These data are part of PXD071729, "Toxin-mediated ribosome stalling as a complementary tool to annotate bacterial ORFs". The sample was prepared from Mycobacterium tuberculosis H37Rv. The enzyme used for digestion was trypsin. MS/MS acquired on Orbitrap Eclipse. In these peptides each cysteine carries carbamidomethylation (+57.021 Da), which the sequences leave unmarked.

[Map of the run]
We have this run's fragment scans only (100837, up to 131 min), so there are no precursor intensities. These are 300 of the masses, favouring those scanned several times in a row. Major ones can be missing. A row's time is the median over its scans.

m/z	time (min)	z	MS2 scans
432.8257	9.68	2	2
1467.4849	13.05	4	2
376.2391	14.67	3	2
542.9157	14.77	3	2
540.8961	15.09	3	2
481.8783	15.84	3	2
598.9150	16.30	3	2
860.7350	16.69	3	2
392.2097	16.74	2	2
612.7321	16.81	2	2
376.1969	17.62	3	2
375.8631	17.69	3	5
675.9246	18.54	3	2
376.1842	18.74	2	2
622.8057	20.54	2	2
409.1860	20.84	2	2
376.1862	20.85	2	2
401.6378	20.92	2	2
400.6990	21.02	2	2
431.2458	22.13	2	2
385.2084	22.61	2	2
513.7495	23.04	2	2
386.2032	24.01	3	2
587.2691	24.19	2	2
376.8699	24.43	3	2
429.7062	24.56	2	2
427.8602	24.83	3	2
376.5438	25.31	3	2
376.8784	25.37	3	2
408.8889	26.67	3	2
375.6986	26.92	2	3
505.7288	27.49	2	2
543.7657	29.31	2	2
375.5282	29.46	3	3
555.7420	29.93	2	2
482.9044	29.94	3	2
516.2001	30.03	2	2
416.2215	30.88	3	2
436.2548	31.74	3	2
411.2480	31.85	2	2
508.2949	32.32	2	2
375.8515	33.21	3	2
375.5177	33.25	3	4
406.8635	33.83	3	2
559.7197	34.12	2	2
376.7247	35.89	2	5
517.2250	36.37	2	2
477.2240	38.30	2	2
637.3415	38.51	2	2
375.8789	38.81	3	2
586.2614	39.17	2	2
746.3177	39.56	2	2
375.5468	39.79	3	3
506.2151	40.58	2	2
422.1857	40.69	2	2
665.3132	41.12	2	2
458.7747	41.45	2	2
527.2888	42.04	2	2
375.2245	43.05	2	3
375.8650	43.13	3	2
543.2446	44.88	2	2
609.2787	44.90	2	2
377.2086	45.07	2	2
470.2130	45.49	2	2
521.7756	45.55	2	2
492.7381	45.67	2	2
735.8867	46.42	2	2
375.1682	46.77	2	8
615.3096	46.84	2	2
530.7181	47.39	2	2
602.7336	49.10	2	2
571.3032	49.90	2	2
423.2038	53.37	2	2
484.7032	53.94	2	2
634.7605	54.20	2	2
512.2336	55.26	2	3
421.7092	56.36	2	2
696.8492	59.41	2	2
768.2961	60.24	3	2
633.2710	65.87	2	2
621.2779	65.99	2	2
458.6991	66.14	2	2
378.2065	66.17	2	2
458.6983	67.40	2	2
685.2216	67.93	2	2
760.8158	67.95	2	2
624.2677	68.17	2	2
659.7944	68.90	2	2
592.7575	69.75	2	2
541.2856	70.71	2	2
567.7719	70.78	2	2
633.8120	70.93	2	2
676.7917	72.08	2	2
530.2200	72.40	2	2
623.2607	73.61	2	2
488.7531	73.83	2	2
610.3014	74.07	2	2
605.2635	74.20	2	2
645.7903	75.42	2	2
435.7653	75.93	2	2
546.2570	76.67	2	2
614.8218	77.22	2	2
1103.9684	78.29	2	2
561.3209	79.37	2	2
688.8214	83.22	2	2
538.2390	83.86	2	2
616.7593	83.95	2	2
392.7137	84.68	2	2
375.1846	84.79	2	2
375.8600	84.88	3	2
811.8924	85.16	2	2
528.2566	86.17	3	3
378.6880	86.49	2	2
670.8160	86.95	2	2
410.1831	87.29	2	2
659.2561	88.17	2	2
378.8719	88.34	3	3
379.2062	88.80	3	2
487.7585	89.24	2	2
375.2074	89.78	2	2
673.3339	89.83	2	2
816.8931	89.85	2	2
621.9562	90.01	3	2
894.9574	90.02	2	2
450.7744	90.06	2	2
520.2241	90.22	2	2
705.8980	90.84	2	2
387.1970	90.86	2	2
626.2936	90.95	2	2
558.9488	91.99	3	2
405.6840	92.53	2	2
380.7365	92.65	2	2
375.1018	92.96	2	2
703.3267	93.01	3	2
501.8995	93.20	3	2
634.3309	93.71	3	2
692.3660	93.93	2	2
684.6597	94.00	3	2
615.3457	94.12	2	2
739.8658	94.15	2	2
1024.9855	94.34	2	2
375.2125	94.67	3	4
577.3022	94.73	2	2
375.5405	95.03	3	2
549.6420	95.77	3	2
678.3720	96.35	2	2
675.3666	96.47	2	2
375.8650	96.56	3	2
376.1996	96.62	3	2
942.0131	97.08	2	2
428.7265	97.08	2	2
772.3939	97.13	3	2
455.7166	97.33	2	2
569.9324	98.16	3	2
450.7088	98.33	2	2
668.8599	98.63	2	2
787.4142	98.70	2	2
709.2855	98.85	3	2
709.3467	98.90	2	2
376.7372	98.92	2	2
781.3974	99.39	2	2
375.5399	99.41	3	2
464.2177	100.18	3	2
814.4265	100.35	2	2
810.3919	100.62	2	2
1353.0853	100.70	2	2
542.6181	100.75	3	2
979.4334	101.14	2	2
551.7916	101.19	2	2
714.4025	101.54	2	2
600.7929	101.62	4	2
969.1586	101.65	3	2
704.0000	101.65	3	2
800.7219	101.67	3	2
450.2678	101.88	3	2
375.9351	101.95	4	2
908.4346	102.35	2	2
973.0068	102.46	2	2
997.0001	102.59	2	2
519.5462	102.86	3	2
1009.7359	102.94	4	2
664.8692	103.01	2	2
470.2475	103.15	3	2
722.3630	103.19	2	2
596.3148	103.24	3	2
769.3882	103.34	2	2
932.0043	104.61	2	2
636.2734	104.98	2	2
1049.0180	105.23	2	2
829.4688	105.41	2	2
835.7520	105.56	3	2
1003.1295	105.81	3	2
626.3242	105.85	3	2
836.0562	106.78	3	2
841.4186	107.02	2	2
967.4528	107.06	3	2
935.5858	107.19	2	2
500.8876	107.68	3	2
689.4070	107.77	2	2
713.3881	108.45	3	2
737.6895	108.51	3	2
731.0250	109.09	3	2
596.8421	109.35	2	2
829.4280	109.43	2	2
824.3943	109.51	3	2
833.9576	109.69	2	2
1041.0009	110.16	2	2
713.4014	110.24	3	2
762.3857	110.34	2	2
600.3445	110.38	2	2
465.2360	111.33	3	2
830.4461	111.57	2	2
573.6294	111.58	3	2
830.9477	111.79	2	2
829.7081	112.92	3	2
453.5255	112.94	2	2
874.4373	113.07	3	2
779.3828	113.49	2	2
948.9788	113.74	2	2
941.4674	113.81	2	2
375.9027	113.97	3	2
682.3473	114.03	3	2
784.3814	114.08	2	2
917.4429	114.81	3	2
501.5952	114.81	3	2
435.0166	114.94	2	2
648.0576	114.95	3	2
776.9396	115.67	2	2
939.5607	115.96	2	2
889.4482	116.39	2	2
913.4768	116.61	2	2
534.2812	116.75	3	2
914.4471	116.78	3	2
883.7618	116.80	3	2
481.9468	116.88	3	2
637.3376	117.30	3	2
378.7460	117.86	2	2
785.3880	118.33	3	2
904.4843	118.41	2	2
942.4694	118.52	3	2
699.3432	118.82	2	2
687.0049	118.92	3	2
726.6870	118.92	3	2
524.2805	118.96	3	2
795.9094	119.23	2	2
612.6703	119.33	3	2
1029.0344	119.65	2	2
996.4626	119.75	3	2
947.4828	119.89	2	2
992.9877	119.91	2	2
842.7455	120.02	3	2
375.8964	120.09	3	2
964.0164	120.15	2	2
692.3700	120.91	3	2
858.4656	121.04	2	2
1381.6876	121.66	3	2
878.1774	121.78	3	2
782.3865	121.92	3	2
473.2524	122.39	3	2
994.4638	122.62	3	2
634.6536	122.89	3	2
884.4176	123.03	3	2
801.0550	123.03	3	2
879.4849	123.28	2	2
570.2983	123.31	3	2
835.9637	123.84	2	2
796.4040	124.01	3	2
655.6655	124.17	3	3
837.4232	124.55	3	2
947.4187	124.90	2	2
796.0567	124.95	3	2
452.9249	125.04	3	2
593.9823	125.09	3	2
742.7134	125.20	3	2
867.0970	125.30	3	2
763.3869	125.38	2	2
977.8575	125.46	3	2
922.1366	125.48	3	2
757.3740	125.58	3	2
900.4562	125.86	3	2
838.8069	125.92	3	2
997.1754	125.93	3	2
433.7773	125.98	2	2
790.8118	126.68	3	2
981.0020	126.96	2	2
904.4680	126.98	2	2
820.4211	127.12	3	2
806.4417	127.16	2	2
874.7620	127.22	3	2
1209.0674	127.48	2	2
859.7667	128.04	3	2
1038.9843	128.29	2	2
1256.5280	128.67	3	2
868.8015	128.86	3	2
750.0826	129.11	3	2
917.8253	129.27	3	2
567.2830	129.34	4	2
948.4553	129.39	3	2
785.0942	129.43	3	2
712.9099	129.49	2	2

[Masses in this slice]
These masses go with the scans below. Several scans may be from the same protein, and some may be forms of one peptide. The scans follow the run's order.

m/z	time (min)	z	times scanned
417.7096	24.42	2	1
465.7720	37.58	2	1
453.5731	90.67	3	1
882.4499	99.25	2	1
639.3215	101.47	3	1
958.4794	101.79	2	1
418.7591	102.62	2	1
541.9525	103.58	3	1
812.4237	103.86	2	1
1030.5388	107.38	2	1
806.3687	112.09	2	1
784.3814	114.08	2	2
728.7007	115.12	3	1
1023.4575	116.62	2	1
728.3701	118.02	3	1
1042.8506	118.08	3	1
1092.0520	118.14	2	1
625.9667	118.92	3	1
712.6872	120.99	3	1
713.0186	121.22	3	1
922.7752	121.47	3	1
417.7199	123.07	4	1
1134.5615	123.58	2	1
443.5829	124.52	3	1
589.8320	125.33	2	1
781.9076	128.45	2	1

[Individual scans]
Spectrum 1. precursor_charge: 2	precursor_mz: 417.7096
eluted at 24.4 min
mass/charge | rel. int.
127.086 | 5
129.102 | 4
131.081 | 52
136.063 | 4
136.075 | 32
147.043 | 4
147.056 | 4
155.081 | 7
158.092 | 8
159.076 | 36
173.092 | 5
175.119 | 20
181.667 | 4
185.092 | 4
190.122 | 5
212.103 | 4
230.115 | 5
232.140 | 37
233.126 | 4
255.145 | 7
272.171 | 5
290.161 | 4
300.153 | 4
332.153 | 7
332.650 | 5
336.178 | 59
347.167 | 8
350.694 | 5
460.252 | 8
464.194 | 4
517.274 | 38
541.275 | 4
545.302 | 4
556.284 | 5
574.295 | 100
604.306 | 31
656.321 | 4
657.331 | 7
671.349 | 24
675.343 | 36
Best match: YPGGTSPR
Confidence in the match: 99%
Peak annotations: 175.119 [y1] | 272.171 [y2] | 460.252 [y4] | 517.274 [y5] | 574.295 [y6] | 671.349 [y7] | 336.178 [y7^2] | 158.092 [y1-17] | 255.145 [y2-17] | 556.284 [y6-18] | 233.126 [a2] | 127.086 [internal PG-28] | 131.081 [internal GT-28] | 155.081 [internal PG] | 159.076 [internal GT] | 185.092 [internal SP] | 212.103 [internal PGG] | 136.075 [immonium Y]

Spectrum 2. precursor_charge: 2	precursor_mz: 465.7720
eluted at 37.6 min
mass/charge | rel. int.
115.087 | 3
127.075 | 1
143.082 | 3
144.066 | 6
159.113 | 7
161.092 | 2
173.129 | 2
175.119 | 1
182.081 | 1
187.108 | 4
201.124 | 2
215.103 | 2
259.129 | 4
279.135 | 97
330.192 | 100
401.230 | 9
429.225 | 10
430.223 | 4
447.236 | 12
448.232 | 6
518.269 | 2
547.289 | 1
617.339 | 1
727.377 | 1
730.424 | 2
Best match: TVLVTGANR
Confidence in the match: 90%
Peak annotations: 175.119 [y1] | 518.269 [y5] | 617.339 [y6] | 730.424 [y7] | 201.124 [b2] | 173.129 [a2]

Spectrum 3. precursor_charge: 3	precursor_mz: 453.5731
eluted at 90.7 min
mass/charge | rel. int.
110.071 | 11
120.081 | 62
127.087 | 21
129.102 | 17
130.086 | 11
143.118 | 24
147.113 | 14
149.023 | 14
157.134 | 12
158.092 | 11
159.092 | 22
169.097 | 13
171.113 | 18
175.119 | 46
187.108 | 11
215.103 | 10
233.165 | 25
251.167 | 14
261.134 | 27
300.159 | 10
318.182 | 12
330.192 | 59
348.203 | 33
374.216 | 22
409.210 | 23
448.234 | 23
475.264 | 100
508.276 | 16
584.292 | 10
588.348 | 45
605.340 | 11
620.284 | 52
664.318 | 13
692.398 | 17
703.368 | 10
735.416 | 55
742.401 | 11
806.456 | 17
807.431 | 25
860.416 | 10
Best match: unknown
Some peaks fit a peptide that may have been co-isolated: VAFITGAAR (2+), giving 171.113 [b2] | 175.119 [y1] | 318.182 [b3] | 374.216 [y4] | 475.264 [y5] | 588.348 [y6] | 735.416 [y7] | 806.456 [y8]

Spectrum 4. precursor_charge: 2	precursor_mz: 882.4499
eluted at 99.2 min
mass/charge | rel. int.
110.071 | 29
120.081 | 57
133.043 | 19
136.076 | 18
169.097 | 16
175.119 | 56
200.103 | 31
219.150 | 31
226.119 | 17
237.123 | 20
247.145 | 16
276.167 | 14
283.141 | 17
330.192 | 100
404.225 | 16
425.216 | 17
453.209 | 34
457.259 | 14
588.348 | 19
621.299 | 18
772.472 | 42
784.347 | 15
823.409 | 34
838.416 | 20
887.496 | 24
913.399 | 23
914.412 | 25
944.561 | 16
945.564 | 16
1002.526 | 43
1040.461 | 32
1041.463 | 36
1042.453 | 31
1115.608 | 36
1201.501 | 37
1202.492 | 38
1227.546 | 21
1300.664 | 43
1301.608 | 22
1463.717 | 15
Best match: AQTYGQLDDALTVAAAR
Confidence in the match: 99%
Peak annotations: 175.119 [y1] | 588.348 [y6] | 772.472 [y8] | 887.496 [y9] | 1002.526 [y10] | 1115.608 [y11] | 200.103 [b2] | 838.416 [y16-17^2] | 283.141 [b3-18] | 136.076 [immonium Y]
Probable second peptide in the scan: SDIHPAYEETTVVCGCGNTFQTR (3+), giving 276.167 [y2] | 404.225 [y3] | 453.209 [b4] | 621.299 [b6] | 823.409 [y7] | 1040.461 [y9] | 1042.453 [b9]

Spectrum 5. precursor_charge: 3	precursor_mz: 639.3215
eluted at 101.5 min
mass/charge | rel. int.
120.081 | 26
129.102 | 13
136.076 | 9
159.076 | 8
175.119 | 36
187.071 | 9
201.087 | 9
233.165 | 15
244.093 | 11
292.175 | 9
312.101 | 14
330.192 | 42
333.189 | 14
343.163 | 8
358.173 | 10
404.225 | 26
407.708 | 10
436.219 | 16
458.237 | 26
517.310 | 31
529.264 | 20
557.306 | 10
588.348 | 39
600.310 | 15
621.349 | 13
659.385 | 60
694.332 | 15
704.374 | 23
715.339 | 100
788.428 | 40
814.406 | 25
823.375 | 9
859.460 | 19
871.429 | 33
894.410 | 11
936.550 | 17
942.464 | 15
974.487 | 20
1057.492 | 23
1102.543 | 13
Best match: RTEAAADVGADAEAAIAASR
Confidence in the match: 99%
Peak annotations: 175.119 [y1] | 333.189 [y3] | 404.225 [y4] | 517.310 [y5] | 588.348 [y6] | 659.385 [y7] | 330.192 [y7^2] | 788.428 [y8] | 859.460 [y9] | 974.487 [y10] | 1102.543 [y12] | 458.237 [b4] | 600.310 [b6] | 715.339 [b7] | 358.173 [b7^2] | 814.406 [b8] | 407.708 [b8^2] | 871.429 [b9] | 436.219 [b9^2] | 942.464 [b10] | 1057.492 [b11] | 159.076 [internal AS] | 187.071 [internal AD] | 201.087 [internal EA] | 244.093 [internal GAD] | 343.163 [internal EAAA]

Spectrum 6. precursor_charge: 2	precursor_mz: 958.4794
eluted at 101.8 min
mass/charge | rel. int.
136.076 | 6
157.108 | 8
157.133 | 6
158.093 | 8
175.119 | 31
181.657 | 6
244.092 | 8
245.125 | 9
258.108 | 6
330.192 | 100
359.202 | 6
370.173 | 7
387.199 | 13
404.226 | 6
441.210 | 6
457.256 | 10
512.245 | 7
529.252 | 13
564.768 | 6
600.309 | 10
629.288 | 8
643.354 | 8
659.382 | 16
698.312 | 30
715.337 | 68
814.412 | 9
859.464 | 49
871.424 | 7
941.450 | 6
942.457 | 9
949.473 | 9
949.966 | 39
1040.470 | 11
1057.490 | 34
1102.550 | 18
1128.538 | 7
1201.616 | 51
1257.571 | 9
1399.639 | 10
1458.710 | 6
Same neutral mass as scan 5, at another charge and at about the same time. Shared peaks include that scan's b9, b10, b11, y1, y4, y7, y9 and y12.
Best match: RTEAAADVGADAEAAIAASR
Confidence in the match: 99%
Peak annotations: 175.119 [y1] | 404.226 [y4] | 659.382 [y7] | 859.464 [y9] | 1102.550 [y12] | 1201.616 [y13] | 1458.710 [y16] | 387.199 [b3] | 600.309 [b6] | 715.337 [b7] | 814.412 [b8] | 871.424 [b9] | 942.457 [b10] | 1057.490 [b11] | 529.252 [b11^2] | 1128.538 [b12] | 564.768 [b12^2] | 1257.571 [b13] | 629.288 [b13^2] | 1399.639 [b15] | 157.108 [y1-18] | 158.093 [y1-17] | 245.125 [y2-17] | 370.173 [b3-17] | 441.210 [b4-17] | 512.245 [b5-17] | 698.312 [b7-17] | 1040.470 [b11-17] | 359.202 [a3] | 949.473 [p-18^2] | 949.966 [p-17^2] | 244.092 [internal GAD] | 258.108 [internal AAD]

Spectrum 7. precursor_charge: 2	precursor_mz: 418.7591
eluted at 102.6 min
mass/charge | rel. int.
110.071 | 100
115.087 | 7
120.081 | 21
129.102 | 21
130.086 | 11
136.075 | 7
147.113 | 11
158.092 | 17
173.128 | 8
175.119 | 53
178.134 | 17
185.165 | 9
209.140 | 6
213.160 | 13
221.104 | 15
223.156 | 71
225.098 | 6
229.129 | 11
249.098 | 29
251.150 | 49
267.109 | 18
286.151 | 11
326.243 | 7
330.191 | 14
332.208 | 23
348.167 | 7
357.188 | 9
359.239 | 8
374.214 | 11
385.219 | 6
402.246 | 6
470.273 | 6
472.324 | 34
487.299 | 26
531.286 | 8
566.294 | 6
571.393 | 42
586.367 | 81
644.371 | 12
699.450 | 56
Best match: HLVLAGAR
Confidence in the match: 99%
Peak annotations: 175.119 [y1] | 374.214 [y4] | 487.299 [y5] | 586.367 [y6] | 699.450 [y7] | 251.150 [b2] | 158.092 [y1-17] | 229.129 [y2-17] | 286.151 [y3-17] | 357.188 [y4-17] | 470.273 [y5-17] | 332.208 [b3-18] | 223.156 [a2] | 185.165 [internal LV-28] | 213.160 [internal LV] | 326.243 [internal LVL] | 110.071 [immonium H]

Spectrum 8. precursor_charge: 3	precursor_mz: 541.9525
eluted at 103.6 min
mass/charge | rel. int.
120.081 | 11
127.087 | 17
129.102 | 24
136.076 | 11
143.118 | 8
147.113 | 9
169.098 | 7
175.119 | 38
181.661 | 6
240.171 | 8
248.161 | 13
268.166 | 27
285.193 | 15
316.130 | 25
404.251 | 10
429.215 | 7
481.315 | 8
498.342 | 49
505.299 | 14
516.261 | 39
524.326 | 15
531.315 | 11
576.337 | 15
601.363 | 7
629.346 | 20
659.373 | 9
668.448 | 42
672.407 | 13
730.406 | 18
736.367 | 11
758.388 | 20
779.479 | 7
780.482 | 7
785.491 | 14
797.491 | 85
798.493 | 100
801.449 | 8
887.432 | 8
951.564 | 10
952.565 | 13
Best match: LAYFAEGAAAQLDGVK
Confidence in the match: 90%
Peak annotations: 147.113 [y1] | 531.315 [y5] | 659.373 [y6] | 730.406 [y7] | 801.449 [y8] | 129.102 [y1-18] | 285.193 [y3-18] | 120.081 [immonium F] | 136.076 [immonium Y]
Probable second peptide in the scan: MRLDLEECATGVTK (3+), giving 248.161 [y2] | 404.251 [y4] | 505.299 [y5] | 516.261 [b4] | 576.337 [y6] | 629.346 [b5] | 736.367 [y7] | 758.388 [b6] | 887.432 [b7]

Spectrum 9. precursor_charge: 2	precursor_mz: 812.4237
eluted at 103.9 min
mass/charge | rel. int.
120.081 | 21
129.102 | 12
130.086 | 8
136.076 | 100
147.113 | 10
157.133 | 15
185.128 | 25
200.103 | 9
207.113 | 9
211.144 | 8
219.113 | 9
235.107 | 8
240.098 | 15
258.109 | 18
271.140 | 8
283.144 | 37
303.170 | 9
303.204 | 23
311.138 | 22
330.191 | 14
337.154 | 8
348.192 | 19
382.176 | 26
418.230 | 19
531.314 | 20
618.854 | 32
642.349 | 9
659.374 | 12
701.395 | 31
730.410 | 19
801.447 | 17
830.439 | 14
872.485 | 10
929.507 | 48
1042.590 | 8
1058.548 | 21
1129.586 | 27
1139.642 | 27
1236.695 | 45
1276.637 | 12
Same neutral mass as scan 8, in a different charge state and at about the same time. Recurring here: that scan's y1, y5, y6, y7 and y8.
Best match: LAYFAEGAAAQLDGVK
Confidence in the match: 99%
Peak annotations: 147.113 [y1] | 303.204 [y3] | 418.230 [y4] | 531.314 [y5] | 659.374 [y6] | 730.410 [y7] | 801.447 [y8] | 872.485 [y9] | 929.507 [y10] | 1058.548 [y11] | 1129.586 [y12] | 185.128 [b2] | 348.192 [b3] | 129.102 [y1-18] | 130.086 [y1-17] | 642.349 [y6-17] | 157.133 [a2] | 200.103 [internal AQ] | 207.113 [internal AY-28] | 219.113 [internal FA] | 235.107 [internal AY] | 240.098 [internal AEG-18] | 258.109 [internal AEG] | 271.140 [internal AAQ] | 283.144 [internal YF-28] | 311.138 [internal YF] | 382.176 [internal AYF] | 120.081 [immonium F] | 136.076 [immonium Y]

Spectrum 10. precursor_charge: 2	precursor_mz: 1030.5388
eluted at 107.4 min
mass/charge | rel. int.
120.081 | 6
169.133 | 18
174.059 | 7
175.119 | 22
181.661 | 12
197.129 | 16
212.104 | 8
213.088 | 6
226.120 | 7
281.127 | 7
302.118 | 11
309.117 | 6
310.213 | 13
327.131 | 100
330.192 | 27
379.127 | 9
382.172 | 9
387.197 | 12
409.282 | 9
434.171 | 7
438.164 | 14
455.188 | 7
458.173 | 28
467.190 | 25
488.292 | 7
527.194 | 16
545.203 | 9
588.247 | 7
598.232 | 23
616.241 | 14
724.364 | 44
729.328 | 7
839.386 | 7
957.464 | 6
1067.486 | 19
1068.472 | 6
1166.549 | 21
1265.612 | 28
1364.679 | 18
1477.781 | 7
Best match: EGLSPVIVVVNNDGYTVER
Confidence in the match: 90%
Peak annotations: 175.119 [y1] | 724.364 [y6] | 839.386 [y7] | 1067.486 [y9] | 1166.549 [y10] | 1265.612 [y11] | 1364.679 [y12] | 1477.781 [y13] | 310.213 [internal PVI] | 409.282 [internal PVIV]

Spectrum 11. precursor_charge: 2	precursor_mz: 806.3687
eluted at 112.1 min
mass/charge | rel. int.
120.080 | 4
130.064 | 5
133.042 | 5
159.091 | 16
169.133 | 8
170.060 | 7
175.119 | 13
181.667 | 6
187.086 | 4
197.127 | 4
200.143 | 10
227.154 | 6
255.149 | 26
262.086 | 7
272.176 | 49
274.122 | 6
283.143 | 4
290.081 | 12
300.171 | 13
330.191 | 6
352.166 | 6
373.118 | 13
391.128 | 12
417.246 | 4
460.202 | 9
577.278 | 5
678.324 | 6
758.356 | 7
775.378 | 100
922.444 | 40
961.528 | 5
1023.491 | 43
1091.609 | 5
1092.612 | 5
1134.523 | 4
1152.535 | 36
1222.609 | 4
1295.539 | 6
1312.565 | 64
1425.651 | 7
Best match: WLCETFPTCLER
Confidence in the match: 99%
Peak annotations: 175.119 [y1] | 417.246 [y3] | 577.278 [y4] | 678.324 [y5] | 775.378 [y6] | 922.444 [y7] | 1023.491 [y8] | 1152.535 [y9] | 1312.565 [y10] | 1425.651 [y11] | 300.171 [b2] | 460.202 [b3] | 758.356 [y6-17] | 1134.523 [y9-18] | 1295.539 [y10-17] | 272.176 [a2] | 262.086 [internal TC] | 274.122 [internal LC] | 290.081 [internal CE] | 373.118 [internal CET-18] | 391.128 [internal CET] | 120.080 [immonium F] | 133.042 [immonium C(cam)] | 159.091 [immonium W]

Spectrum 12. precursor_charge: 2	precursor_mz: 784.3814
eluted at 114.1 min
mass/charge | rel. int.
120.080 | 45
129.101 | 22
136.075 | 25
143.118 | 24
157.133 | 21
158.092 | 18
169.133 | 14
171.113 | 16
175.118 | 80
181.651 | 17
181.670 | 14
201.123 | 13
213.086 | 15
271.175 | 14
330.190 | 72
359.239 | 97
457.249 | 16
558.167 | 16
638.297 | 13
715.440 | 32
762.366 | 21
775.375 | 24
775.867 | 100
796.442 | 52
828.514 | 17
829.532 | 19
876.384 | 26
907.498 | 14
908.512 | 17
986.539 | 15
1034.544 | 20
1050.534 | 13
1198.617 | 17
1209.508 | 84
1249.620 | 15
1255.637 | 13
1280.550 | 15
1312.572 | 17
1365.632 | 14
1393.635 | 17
Best match: RVTTCEEFADALR
Confidence in the match: 90%
Peak annotations: 175.118 [y1] | 359.239 [y3] | 1312.572 [y11] | 876.384 [b7] | 1209.508 [b10] | 1280.550 [b11] | 1393.635 [b12] | 158.092 [y1-17] | 271.175 [y2-17] | 1365.632 [a12] | 775.375 [p-18^2] | 775.867 [p-17^2] | 201.123 [internal VT] | 120.080 [immonium F]

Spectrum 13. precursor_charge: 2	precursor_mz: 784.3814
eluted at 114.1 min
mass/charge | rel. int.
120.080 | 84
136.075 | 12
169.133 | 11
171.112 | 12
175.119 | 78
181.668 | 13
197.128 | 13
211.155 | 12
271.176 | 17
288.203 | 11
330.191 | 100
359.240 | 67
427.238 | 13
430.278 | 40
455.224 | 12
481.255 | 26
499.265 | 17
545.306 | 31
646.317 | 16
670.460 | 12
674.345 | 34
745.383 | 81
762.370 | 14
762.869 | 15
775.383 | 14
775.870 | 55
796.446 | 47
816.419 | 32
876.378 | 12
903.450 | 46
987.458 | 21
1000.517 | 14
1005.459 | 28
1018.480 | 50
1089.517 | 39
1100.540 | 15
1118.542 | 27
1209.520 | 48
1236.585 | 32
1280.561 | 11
The same precursor as scan 12 and at about the same time. Recurring here: that scan's b7, b10, b11, y1 and y3.
Best match: RVTTCEEFADALR
Confidence in the match: 90%
Peak annotations: 175.119 [y1] | 288.203 [y2] | 359.240 [y3] | 545.306 [y5] | 876.378 [b7] | 1209.520 [b10] | 1280.561 [b11] | 271.176 [y2-17] | 775.383 [p-18^2] | 775.870 [p-17^2] | 120.080 [immonium F]

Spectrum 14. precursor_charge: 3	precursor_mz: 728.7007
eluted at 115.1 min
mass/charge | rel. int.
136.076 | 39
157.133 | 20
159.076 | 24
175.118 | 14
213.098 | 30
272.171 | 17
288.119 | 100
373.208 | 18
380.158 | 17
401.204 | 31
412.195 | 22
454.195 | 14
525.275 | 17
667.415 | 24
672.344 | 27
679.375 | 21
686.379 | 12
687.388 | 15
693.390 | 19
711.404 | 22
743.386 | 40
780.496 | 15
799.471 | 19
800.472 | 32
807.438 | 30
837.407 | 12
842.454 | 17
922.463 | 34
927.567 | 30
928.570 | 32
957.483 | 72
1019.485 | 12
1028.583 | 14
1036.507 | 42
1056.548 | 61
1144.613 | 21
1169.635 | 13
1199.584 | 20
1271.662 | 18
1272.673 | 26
Best match: ENLDVTTVIYNN[+0.9840]GAYDILR
Confidence in the match: 90%
Peak annotations: 175.118 [y1] | 679.375 [y5] | 807.438 [y7] | 922.463 [y8] | 1036.507 [y9] | 1199.584 [y10] | 1019.485 [y9-17] | 454.195 [b4-18] | 136.076 [immonium Y]

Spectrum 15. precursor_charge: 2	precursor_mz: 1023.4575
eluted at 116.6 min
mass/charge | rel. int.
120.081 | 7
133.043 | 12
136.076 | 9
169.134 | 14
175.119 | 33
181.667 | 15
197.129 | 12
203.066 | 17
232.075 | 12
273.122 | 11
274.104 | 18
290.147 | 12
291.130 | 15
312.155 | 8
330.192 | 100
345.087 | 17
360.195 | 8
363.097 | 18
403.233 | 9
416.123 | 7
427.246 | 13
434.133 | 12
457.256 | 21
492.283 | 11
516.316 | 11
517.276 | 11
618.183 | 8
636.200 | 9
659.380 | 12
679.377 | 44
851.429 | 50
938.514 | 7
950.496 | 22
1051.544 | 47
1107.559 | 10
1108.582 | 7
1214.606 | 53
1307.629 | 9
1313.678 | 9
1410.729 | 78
Best match: SDACSDPVYTVGDYLLDR
Confidence in the match: 99%
Peak annotations: 175.119 [y1] | 290.147 [y2] | 403.233 [y3] | 516.316 [y4] | 679.377 [y5] | 851.429 [y7] | 950.496 [y8] | 1051.544 [y9] | 1214.606 [y10] | 1313.678 [y11] | 1410.729 [y12] | 203.066 [b2] | 274.104 [b3] | 434.133 [b4] | 636.200 [b6] | 273.122 [y2-17] | 517.276 [y9-18^2] | 416.123 [b4-18] | 618.183 [b6-18] | 169.134 [internal PV-28] | 197.129 [internal PV] | 232.075 [internal AC] | 312.155 [internal DPV] | 345.087 [internal CSD-18] | 360.195 [internal PVY] | 363.097 [internal CSD] | 133.043 [immonium C(cam)] | 136.076 [immonium Y]

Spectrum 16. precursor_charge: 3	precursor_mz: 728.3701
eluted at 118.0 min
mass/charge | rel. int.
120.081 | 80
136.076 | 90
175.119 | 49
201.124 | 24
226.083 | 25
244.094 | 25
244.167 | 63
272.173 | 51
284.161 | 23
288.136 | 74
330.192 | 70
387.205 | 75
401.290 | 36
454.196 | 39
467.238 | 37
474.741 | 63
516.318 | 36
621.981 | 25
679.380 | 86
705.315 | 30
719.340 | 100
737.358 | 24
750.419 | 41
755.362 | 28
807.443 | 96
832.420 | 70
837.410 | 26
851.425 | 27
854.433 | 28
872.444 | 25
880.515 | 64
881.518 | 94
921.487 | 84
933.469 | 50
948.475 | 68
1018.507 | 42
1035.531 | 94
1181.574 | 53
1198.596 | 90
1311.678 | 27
Relative to scan 14, the neutral mass is about 0.99 Da lighter. Shared peaks include scan 14's y1, y5 and y7. Shifted by that mass: scan 14's y8 to 921.487, y9 to 1035.531, y10 to 1198.596.
Best match: ENLDVTTVIYNNGAYDILR
Confidence in the match: 99%
Peak annotations: 175.119 [y1] | 401.290 [y3] | 516.318 [y4] | 679.380 [y5] | 750.419 [y6] | 807.443 [y7] | 921.487 [y8] | 1035.531 [y9] | 1198.596 [y10] | 1311.678 [y11] | 244.094 [b2] | 872.444 [b8] | 1018.507 [y9-17] | 1181.574 [y10-17] | 226.083 [b2-18] | 454.196 [b4-18] | 755.362 [b7-18] | 854.433 [b8-18] | 201.124 [internal VT] | 136.076 [immonium Y]

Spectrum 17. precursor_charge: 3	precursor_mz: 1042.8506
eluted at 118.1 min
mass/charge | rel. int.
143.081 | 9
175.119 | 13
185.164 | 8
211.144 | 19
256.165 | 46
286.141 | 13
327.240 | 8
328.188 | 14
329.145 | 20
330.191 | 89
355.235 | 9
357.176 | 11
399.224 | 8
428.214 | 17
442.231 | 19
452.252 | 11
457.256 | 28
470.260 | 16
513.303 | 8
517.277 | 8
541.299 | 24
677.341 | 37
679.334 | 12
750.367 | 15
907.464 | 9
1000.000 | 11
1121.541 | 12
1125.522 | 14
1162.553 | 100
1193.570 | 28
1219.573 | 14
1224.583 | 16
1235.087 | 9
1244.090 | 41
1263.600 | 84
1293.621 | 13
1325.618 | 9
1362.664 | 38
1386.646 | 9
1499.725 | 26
Best match: AALVDAVTGSGADADLSIHVTPATTDMATAQR
Confidence in the match: 90%
Peak annotations: 175.119 [y1] | 677.341 [y6] | 1162.553 [y11] | 1263.600 [y12] | 1362.664 [y13] | 1499.725 [y14] | 750.367 [y14^2] | 1000.000 [y19^2] | 1121.541 [y22^2] | 1193.570 [y24^2] | 1244.090 [y25^2] | 1293.621 [y26^2] | 1386.646 [y28^2] | 143.081 [b2] | 256.165 [b3] | 355.235 [b4] | 470.260 [b5] | 541.299 [b6] | 457.256 [y4-18] | 1235.087 [y25-18^2] | 452.252 [b5-18] | 327.240 [a4] | 513.303 [a6] | 286.141 [internal VDA] | 328.188 [internal LVD] | 399.224 [internal ALVD]

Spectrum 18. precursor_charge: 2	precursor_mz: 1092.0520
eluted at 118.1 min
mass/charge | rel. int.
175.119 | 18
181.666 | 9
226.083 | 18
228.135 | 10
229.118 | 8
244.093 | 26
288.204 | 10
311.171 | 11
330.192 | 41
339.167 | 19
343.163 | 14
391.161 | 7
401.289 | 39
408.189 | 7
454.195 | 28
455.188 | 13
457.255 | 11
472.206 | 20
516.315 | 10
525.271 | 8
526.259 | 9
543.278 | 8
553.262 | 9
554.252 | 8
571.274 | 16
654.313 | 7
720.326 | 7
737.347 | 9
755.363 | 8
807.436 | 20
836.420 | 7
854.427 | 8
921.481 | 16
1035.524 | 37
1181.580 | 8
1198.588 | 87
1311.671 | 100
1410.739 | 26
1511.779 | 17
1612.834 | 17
The same neutral mass as scan 16, at another charge and at about the same time. Shared peaks include scan 16's y1, y3, y4, y7, y8, y9, y10 and y11.
Best match: ENLDVTTVIYNNGAYDILR
Confidence in the match: 99%
Peak annotations: 175.119 [y1] | 288.204 [y2] | 401.289 [y3] | 516.315 [y4] | 807.436 [y7] | 921.481 [y8] | 1035.524 [y9] | 1198.588 [y10] | 1311.671 [y11] | 1410.739 [y12] | 1511.779 [y13] | 1612.834 [y14] | 244.093 [b2] | 472.206 [b4] | 571.274 [b5] | 226.083 [b2-18] | 339.167 [b3-18] | 454.195 [b4-18] | 553.262 [b5-18] | 554.252 [b5-17] | 654.313 [b6-18] | 755.363 [b7-18] | 854.427 [b8-18] | 543.278 [a5] | 228.135 [internal NL] | 229.118 [internal LD] | 343.163 [internal NLD]

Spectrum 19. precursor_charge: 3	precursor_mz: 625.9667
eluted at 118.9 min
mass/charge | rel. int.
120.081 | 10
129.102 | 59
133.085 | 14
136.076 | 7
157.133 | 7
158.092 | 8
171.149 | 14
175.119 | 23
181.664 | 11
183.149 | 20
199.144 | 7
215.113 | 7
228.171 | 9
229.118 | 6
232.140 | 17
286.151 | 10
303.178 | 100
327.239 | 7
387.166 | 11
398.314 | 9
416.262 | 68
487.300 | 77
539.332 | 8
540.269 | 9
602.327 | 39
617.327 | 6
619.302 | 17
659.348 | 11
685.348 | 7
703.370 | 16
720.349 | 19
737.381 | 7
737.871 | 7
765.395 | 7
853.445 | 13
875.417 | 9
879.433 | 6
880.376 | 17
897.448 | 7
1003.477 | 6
Best match: SDPLHVTFVCTGNICR
Confidence in the match: 90%
Peak annotations: 175.119 [y1] | 619.302 [y5] | 720.349 [y6] | 880.376 [y7] | 897.448 [b8] | 158.092 [y1-17] | 879.433 [b8-18] | 120.081 [immonium F]

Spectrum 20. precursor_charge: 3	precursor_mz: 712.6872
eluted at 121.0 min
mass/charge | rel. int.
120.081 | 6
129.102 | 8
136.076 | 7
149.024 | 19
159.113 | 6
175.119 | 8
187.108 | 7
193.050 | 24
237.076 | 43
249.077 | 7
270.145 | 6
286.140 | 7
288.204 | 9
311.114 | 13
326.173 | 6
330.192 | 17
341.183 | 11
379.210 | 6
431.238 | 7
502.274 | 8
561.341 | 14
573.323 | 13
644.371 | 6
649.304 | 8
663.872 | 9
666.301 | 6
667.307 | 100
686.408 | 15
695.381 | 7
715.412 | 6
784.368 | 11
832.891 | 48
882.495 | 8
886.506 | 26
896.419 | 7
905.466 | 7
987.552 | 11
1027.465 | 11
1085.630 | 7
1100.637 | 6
Best match: SVTAIPPDASYEPKWDGFR
Confidence in the match: 90%
Peak annotations: 175.119 [y1] | 379.210 [y3] | 905.466 [y7] | 784.368 [y13^2] | 832.891 [y14^2] | 187.108 [b2] | 270.145 [b3-18] | 341.183 [b4-18] | 159.113 [a2] | 120.081 [immonium F] | 136.076 [immonium Y]
Probable second peptide in the scan: VPELTPLDPVFAK (2+), giving 326.173 [b3] | 561.341 [y5] | 886.506 [y8] | 987.552 [y9] | 1100.637 [y10]

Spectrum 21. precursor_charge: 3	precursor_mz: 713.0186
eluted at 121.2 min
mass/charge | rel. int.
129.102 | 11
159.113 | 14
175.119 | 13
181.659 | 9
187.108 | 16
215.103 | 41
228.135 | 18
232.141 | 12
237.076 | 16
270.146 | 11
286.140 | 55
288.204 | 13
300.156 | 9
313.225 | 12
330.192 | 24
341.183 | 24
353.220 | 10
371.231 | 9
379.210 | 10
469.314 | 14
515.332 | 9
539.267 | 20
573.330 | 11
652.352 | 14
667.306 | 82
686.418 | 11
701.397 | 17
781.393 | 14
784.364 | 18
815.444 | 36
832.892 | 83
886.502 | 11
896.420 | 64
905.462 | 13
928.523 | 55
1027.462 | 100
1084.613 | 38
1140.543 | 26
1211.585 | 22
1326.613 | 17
Best match: SVTAIPPDASYEPKWDGFR at M+1
Confidence in the match: 90%
Peak annotations: 175.119 [y1] | 379.210 [y3] | 905.462 [y7] | 784.364 [y13^2] | 832.892 [y14^2] | 187.108 [b2] | 270.146 [b3-18] | 341.183 [b4-18] | 159.113 [a2]

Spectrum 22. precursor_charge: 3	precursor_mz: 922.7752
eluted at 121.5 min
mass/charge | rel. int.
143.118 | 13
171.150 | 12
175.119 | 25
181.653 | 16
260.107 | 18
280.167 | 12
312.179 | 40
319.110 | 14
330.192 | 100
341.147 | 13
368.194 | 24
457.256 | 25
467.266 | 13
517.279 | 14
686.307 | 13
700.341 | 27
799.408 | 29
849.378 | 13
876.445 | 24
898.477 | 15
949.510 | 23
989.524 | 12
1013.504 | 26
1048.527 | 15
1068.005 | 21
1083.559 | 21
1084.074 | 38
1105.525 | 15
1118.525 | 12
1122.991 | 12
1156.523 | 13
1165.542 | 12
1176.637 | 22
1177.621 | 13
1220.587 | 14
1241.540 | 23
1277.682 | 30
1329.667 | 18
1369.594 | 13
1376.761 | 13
Best match: VCSALTPGNVVLADQGTSFYGMADHR
Confidence in the match: 90%
Peak annotations: 175.119 [y1] | 312.179 [y2] | 686.307 [y6] | 849.378 [y7] | 1241.540 [y11] | 1369.594 [y12] | 1068.005 [y20^2] | 1118.525 [y21^2] | 260.107 [b2] | 319.110 [internal CSA] | 368.194 [internal PGNV] | 467.266 [internal PGNVV]
Probable second peptide in the scan: AVPTVVTGAVGVAAYEALR (2+), giving 949.510 [y9] | 1176.637 [y12] | 1277.682 [y13] | 1376.761 [y14]

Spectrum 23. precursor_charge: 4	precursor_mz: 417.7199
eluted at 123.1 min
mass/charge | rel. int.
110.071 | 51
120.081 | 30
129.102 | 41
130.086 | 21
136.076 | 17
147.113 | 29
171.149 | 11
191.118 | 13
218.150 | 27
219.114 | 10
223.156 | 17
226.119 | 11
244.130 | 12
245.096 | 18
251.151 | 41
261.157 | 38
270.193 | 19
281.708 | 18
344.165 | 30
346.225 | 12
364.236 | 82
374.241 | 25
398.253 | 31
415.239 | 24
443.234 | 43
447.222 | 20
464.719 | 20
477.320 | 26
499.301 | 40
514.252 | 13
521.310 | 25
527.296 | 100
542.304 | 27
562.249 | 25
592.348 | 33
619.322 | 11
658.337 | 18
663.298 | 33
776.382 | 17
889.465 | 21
Best match: VPM[+15.9949]VVVVGDHATYHK
Confidence in the match: 99%
Peak annotations: 147.113 [y1] | 619.322 [y5] | 464.719 [y8^2] | 514.252 [y9^2] | 344.165 [b3] | 443.234 [b4] | 542.304 [b5] | 129.102 [y1-18] | 130.086 [y1-17] | 776.382 [y14-17^2] | 415.239 [a4] | 110.071 [immonium H] | 136.076 [immonium Y]
Probable second peptide in the scan: RLQEMAFLNK (3+), giving 261.157 [y2] | 270.193 [b2] | 374.241 [y3] | 398.253 [b3] | 521.310 [y4] | 527.296 [b4] | 592.348 [y5] | 658.337 [b5]

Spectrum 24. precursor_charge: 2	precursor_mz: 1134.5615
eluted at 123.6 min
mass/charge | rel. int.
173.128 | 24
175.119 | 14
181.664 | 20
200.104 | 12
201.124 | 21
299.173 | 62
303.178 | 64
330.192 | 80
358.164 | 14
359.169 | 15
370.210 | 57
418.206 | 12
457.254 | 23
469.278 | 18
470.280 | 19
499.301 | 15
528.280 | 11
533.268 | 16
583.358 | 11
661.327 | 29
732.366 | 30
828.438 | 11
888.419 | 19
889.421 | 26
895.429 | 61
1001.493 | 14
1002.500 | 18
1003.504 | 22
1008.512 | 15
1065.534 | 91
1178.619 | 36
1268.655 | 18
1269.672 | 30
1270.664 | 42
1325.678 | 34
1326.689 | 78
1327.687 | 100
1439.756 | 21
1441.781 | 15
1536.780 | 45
Best match: SLLDESSPNFLGIYAGAASAER
Confidence in the match: 99%
Peak annotations: 175.119 [y1] | 533.268 [y5] | 661.327 [y7] | 732.366 [y8] | 895.429 [y9] | 1008.512 [y10] | 1065.534 [y11] | 1178.619 [y12] | 1325.678 [y13] | 201.124 [b2] | 173.128 [a2] | 200.104 [internal AGA] | 358.164 [internal LDE] | 359.169 [internal PNF]

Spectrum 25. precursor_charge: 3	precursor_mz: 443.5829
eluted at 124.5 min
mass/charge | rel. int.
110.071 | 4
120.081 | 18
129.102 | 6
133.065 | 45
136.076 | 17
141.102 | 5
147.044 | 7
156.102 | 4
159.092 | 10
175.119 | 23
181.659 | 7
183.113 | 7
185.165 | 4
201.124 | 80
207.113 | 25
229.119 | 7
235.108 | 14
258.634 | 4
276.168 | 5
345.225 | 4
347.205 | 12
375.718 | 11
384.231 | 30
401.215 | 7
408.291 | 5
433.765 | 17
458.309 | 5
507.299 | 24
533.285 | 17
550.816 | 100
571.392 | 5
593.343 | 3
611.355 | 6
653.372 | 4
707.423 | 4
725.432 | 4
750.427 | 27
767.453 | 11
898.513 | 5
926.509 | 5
Best match: DLSFVPLRPER
Confidence in the match: 99%
Peak annotations: 175.119 [y1] | 401.215 [y3] | 767.453 [y6] | 384.231 [y6^2] | 433.765 [y7^2] | 507.299 [y8^2] | 550.816 [y9^2] | 229.119 [b2] | 653.372 [y5-17] | 750.427 [y6-17] | 375.718 [y6-17^2] | 201.124 [a2] | 207.113 [internal SF-28] | 235.108 [internal SF] | 593.343 [internal PLRPE] | 120.081 [immonium F]

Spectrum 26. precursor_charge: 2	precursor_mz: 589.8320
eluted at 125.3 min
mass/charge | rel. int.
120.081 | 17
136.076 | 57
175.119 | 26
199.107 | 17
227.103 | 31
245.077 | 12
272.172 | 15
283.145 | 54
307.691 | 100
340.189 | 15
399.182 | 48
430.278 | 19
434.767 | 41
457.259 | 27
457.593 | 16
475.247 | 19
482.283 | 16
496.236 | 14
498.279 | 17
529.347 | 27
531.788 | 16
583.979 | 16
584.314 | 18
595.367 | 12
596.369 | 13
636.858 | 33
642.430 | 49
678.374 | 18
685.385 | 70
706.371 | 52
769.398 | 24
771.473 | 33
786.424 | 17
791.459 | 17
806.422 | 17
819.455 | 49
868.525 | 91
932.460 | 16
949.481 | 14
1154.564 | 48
Best match: YFPELVAAIR
Confidence in the match: 99%
Peak annotations: 175.119 [y1] | 430.278 [y4] | 529.347 [y5] | 642.430 [y6] | 771.473 [y7] | 868.525 [y8] | 434.767 [y8^2] | 283.145 [a2] | 340.189 [internal PEL] | 120.081 [immonium F] | 136.076 [immonium Y]

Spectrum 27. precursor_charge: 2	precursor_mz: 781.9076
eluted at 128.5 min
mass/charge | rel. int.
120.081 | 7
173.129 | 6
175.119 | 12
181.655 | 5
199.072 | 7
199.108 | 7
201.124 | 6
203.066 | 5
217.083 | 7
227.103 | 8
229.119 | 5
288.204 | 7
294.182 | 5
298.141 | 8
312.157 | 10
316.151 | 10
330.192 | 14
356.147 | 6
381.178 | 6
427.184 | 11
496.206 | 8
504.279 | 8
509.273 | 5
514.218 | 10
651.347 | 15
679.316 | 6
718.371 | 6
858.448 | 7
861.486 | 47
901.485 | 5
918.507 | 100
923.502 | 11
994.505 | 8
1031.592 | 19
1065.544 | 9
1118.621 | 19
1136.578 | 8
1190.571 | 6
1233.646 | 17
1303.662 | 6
Best match: ESLDSLGPIFSELR
Confidence in the match: 99%
Peak annotations: 175.119 [y1] | 288.204 [y2] | 504.279 [y4] | 651.347 [y5] | 861.486 [y7] | 918.507 [y8] | 1031.592 [y9] | 1118.621 [y10] | 1233.646 [y11] | 217.083 [b2] | 901.485 [y8-17] | 199.072 [b2-18] | 312.157 [b3-18] | 427.184 [b4-18] | 514.218 [b5-18] | 173.129 [internal SL-28] | 201.124 [internal SL] | 203.066 [internal DS] | 229.119 [internal LD] | 298.141 [internal SLD-18] | 316.151 [internal SLD] | 120.081 [immonium F]

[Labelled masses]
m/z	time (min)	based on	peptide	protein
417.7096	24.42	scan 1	YPGGTSPR	kdc
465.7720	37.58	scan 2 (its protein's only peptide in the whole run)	TVLVTGANR	Probable short-chain dehydrogenase/reductase (O53324) (rests on one peptide)
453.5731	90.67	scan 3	unlabelled	-
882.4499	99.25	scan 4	AQTYGQLDDALTVAAAR	kdc
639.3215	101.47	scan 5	RTEAAADVGADAEAAIAASR	ilvX
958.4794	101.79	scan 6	RTEAAADVGADAEAAIAASR	ilvX
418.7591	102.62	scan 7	HLVLAGAR	ilvX
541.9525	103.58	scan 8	LAYFAEGAAAQLDGVK	ilvX
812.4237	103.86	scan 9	LAYFAEGAAAQLDGVK	ilvX
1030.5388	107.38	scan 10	EGLSPVIVVVNNDGYTVER	kdc
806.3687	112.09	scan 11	WLCETFPTCLER	ilvX
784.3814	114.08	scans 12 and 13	RVTTCEEFADALR	ilvX
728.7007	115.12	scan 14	ENLDVTTVIYNN[+0.9840]GAYDILR	ilvX
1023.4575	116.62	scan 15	SDACSDPVYTVGDYLLDR	kdc
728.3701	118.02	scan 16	ENLDVTTVIYNNGAYDILR	ilvX
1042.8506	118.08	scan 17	AALVDAVTGSGADADLSIHVTPATTDMATAQR	ligC
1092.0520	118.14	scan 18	ENLDVTTVIYNNGAYDILR	ilvX
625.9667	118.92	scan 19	SDPLHVTFVCTGNICR	ptpA
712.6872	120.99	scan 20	SVTAIPPDASYEPKWDGFR	ligC
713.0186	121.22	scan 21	SVTAIPPDASYEPKWDGFR at M+1	ligC
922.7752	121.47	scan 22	VCSALTPGNVVLADQGTSFYGMADHR	kdc
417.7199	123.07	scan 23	VPM[+15.9949]VVVVGDHATYHK	ilvX
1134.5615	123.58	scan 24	SLLDESSPNFLGIYAGAASAER	kdc
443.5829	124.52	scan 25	DLSFVPLRPER	ligC
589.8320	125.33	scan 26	YFPELVAAIR	ligC
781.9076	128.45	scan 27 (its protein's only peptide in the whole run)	ESLDSLGPIFSELR	Rv0027 (rests on one peptide)

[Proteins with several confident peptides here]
- Scans 1, 4, 10, 15, 22 and 24: 6 peptides of Alpha-keto-acid decarboxylase (kdc, P9WG37). These scans cover residues 6-23, 195-202, 256-277, 380-405, 462-480 and 514-530 of its 560 residues.
- Scans 5, 6, 7, 8, 9, 11, 12, 13, 14, 16, 18 and 23: 7 peptides of Putative acetolactate synthase large subunit IlvX (ilvX, O53554). These scans cover residues 91-105, 128-147, 225-236, 246-269, 423-441 and 483-495 of its 515 residues.
- Scans 17, 20, 21, 25 and 26: 4 peptides of DNA ligase C (ligC, L0TDE1). These scans cover residues 16-34, 57-66, 137-168 and 295-305 of its 358 residues.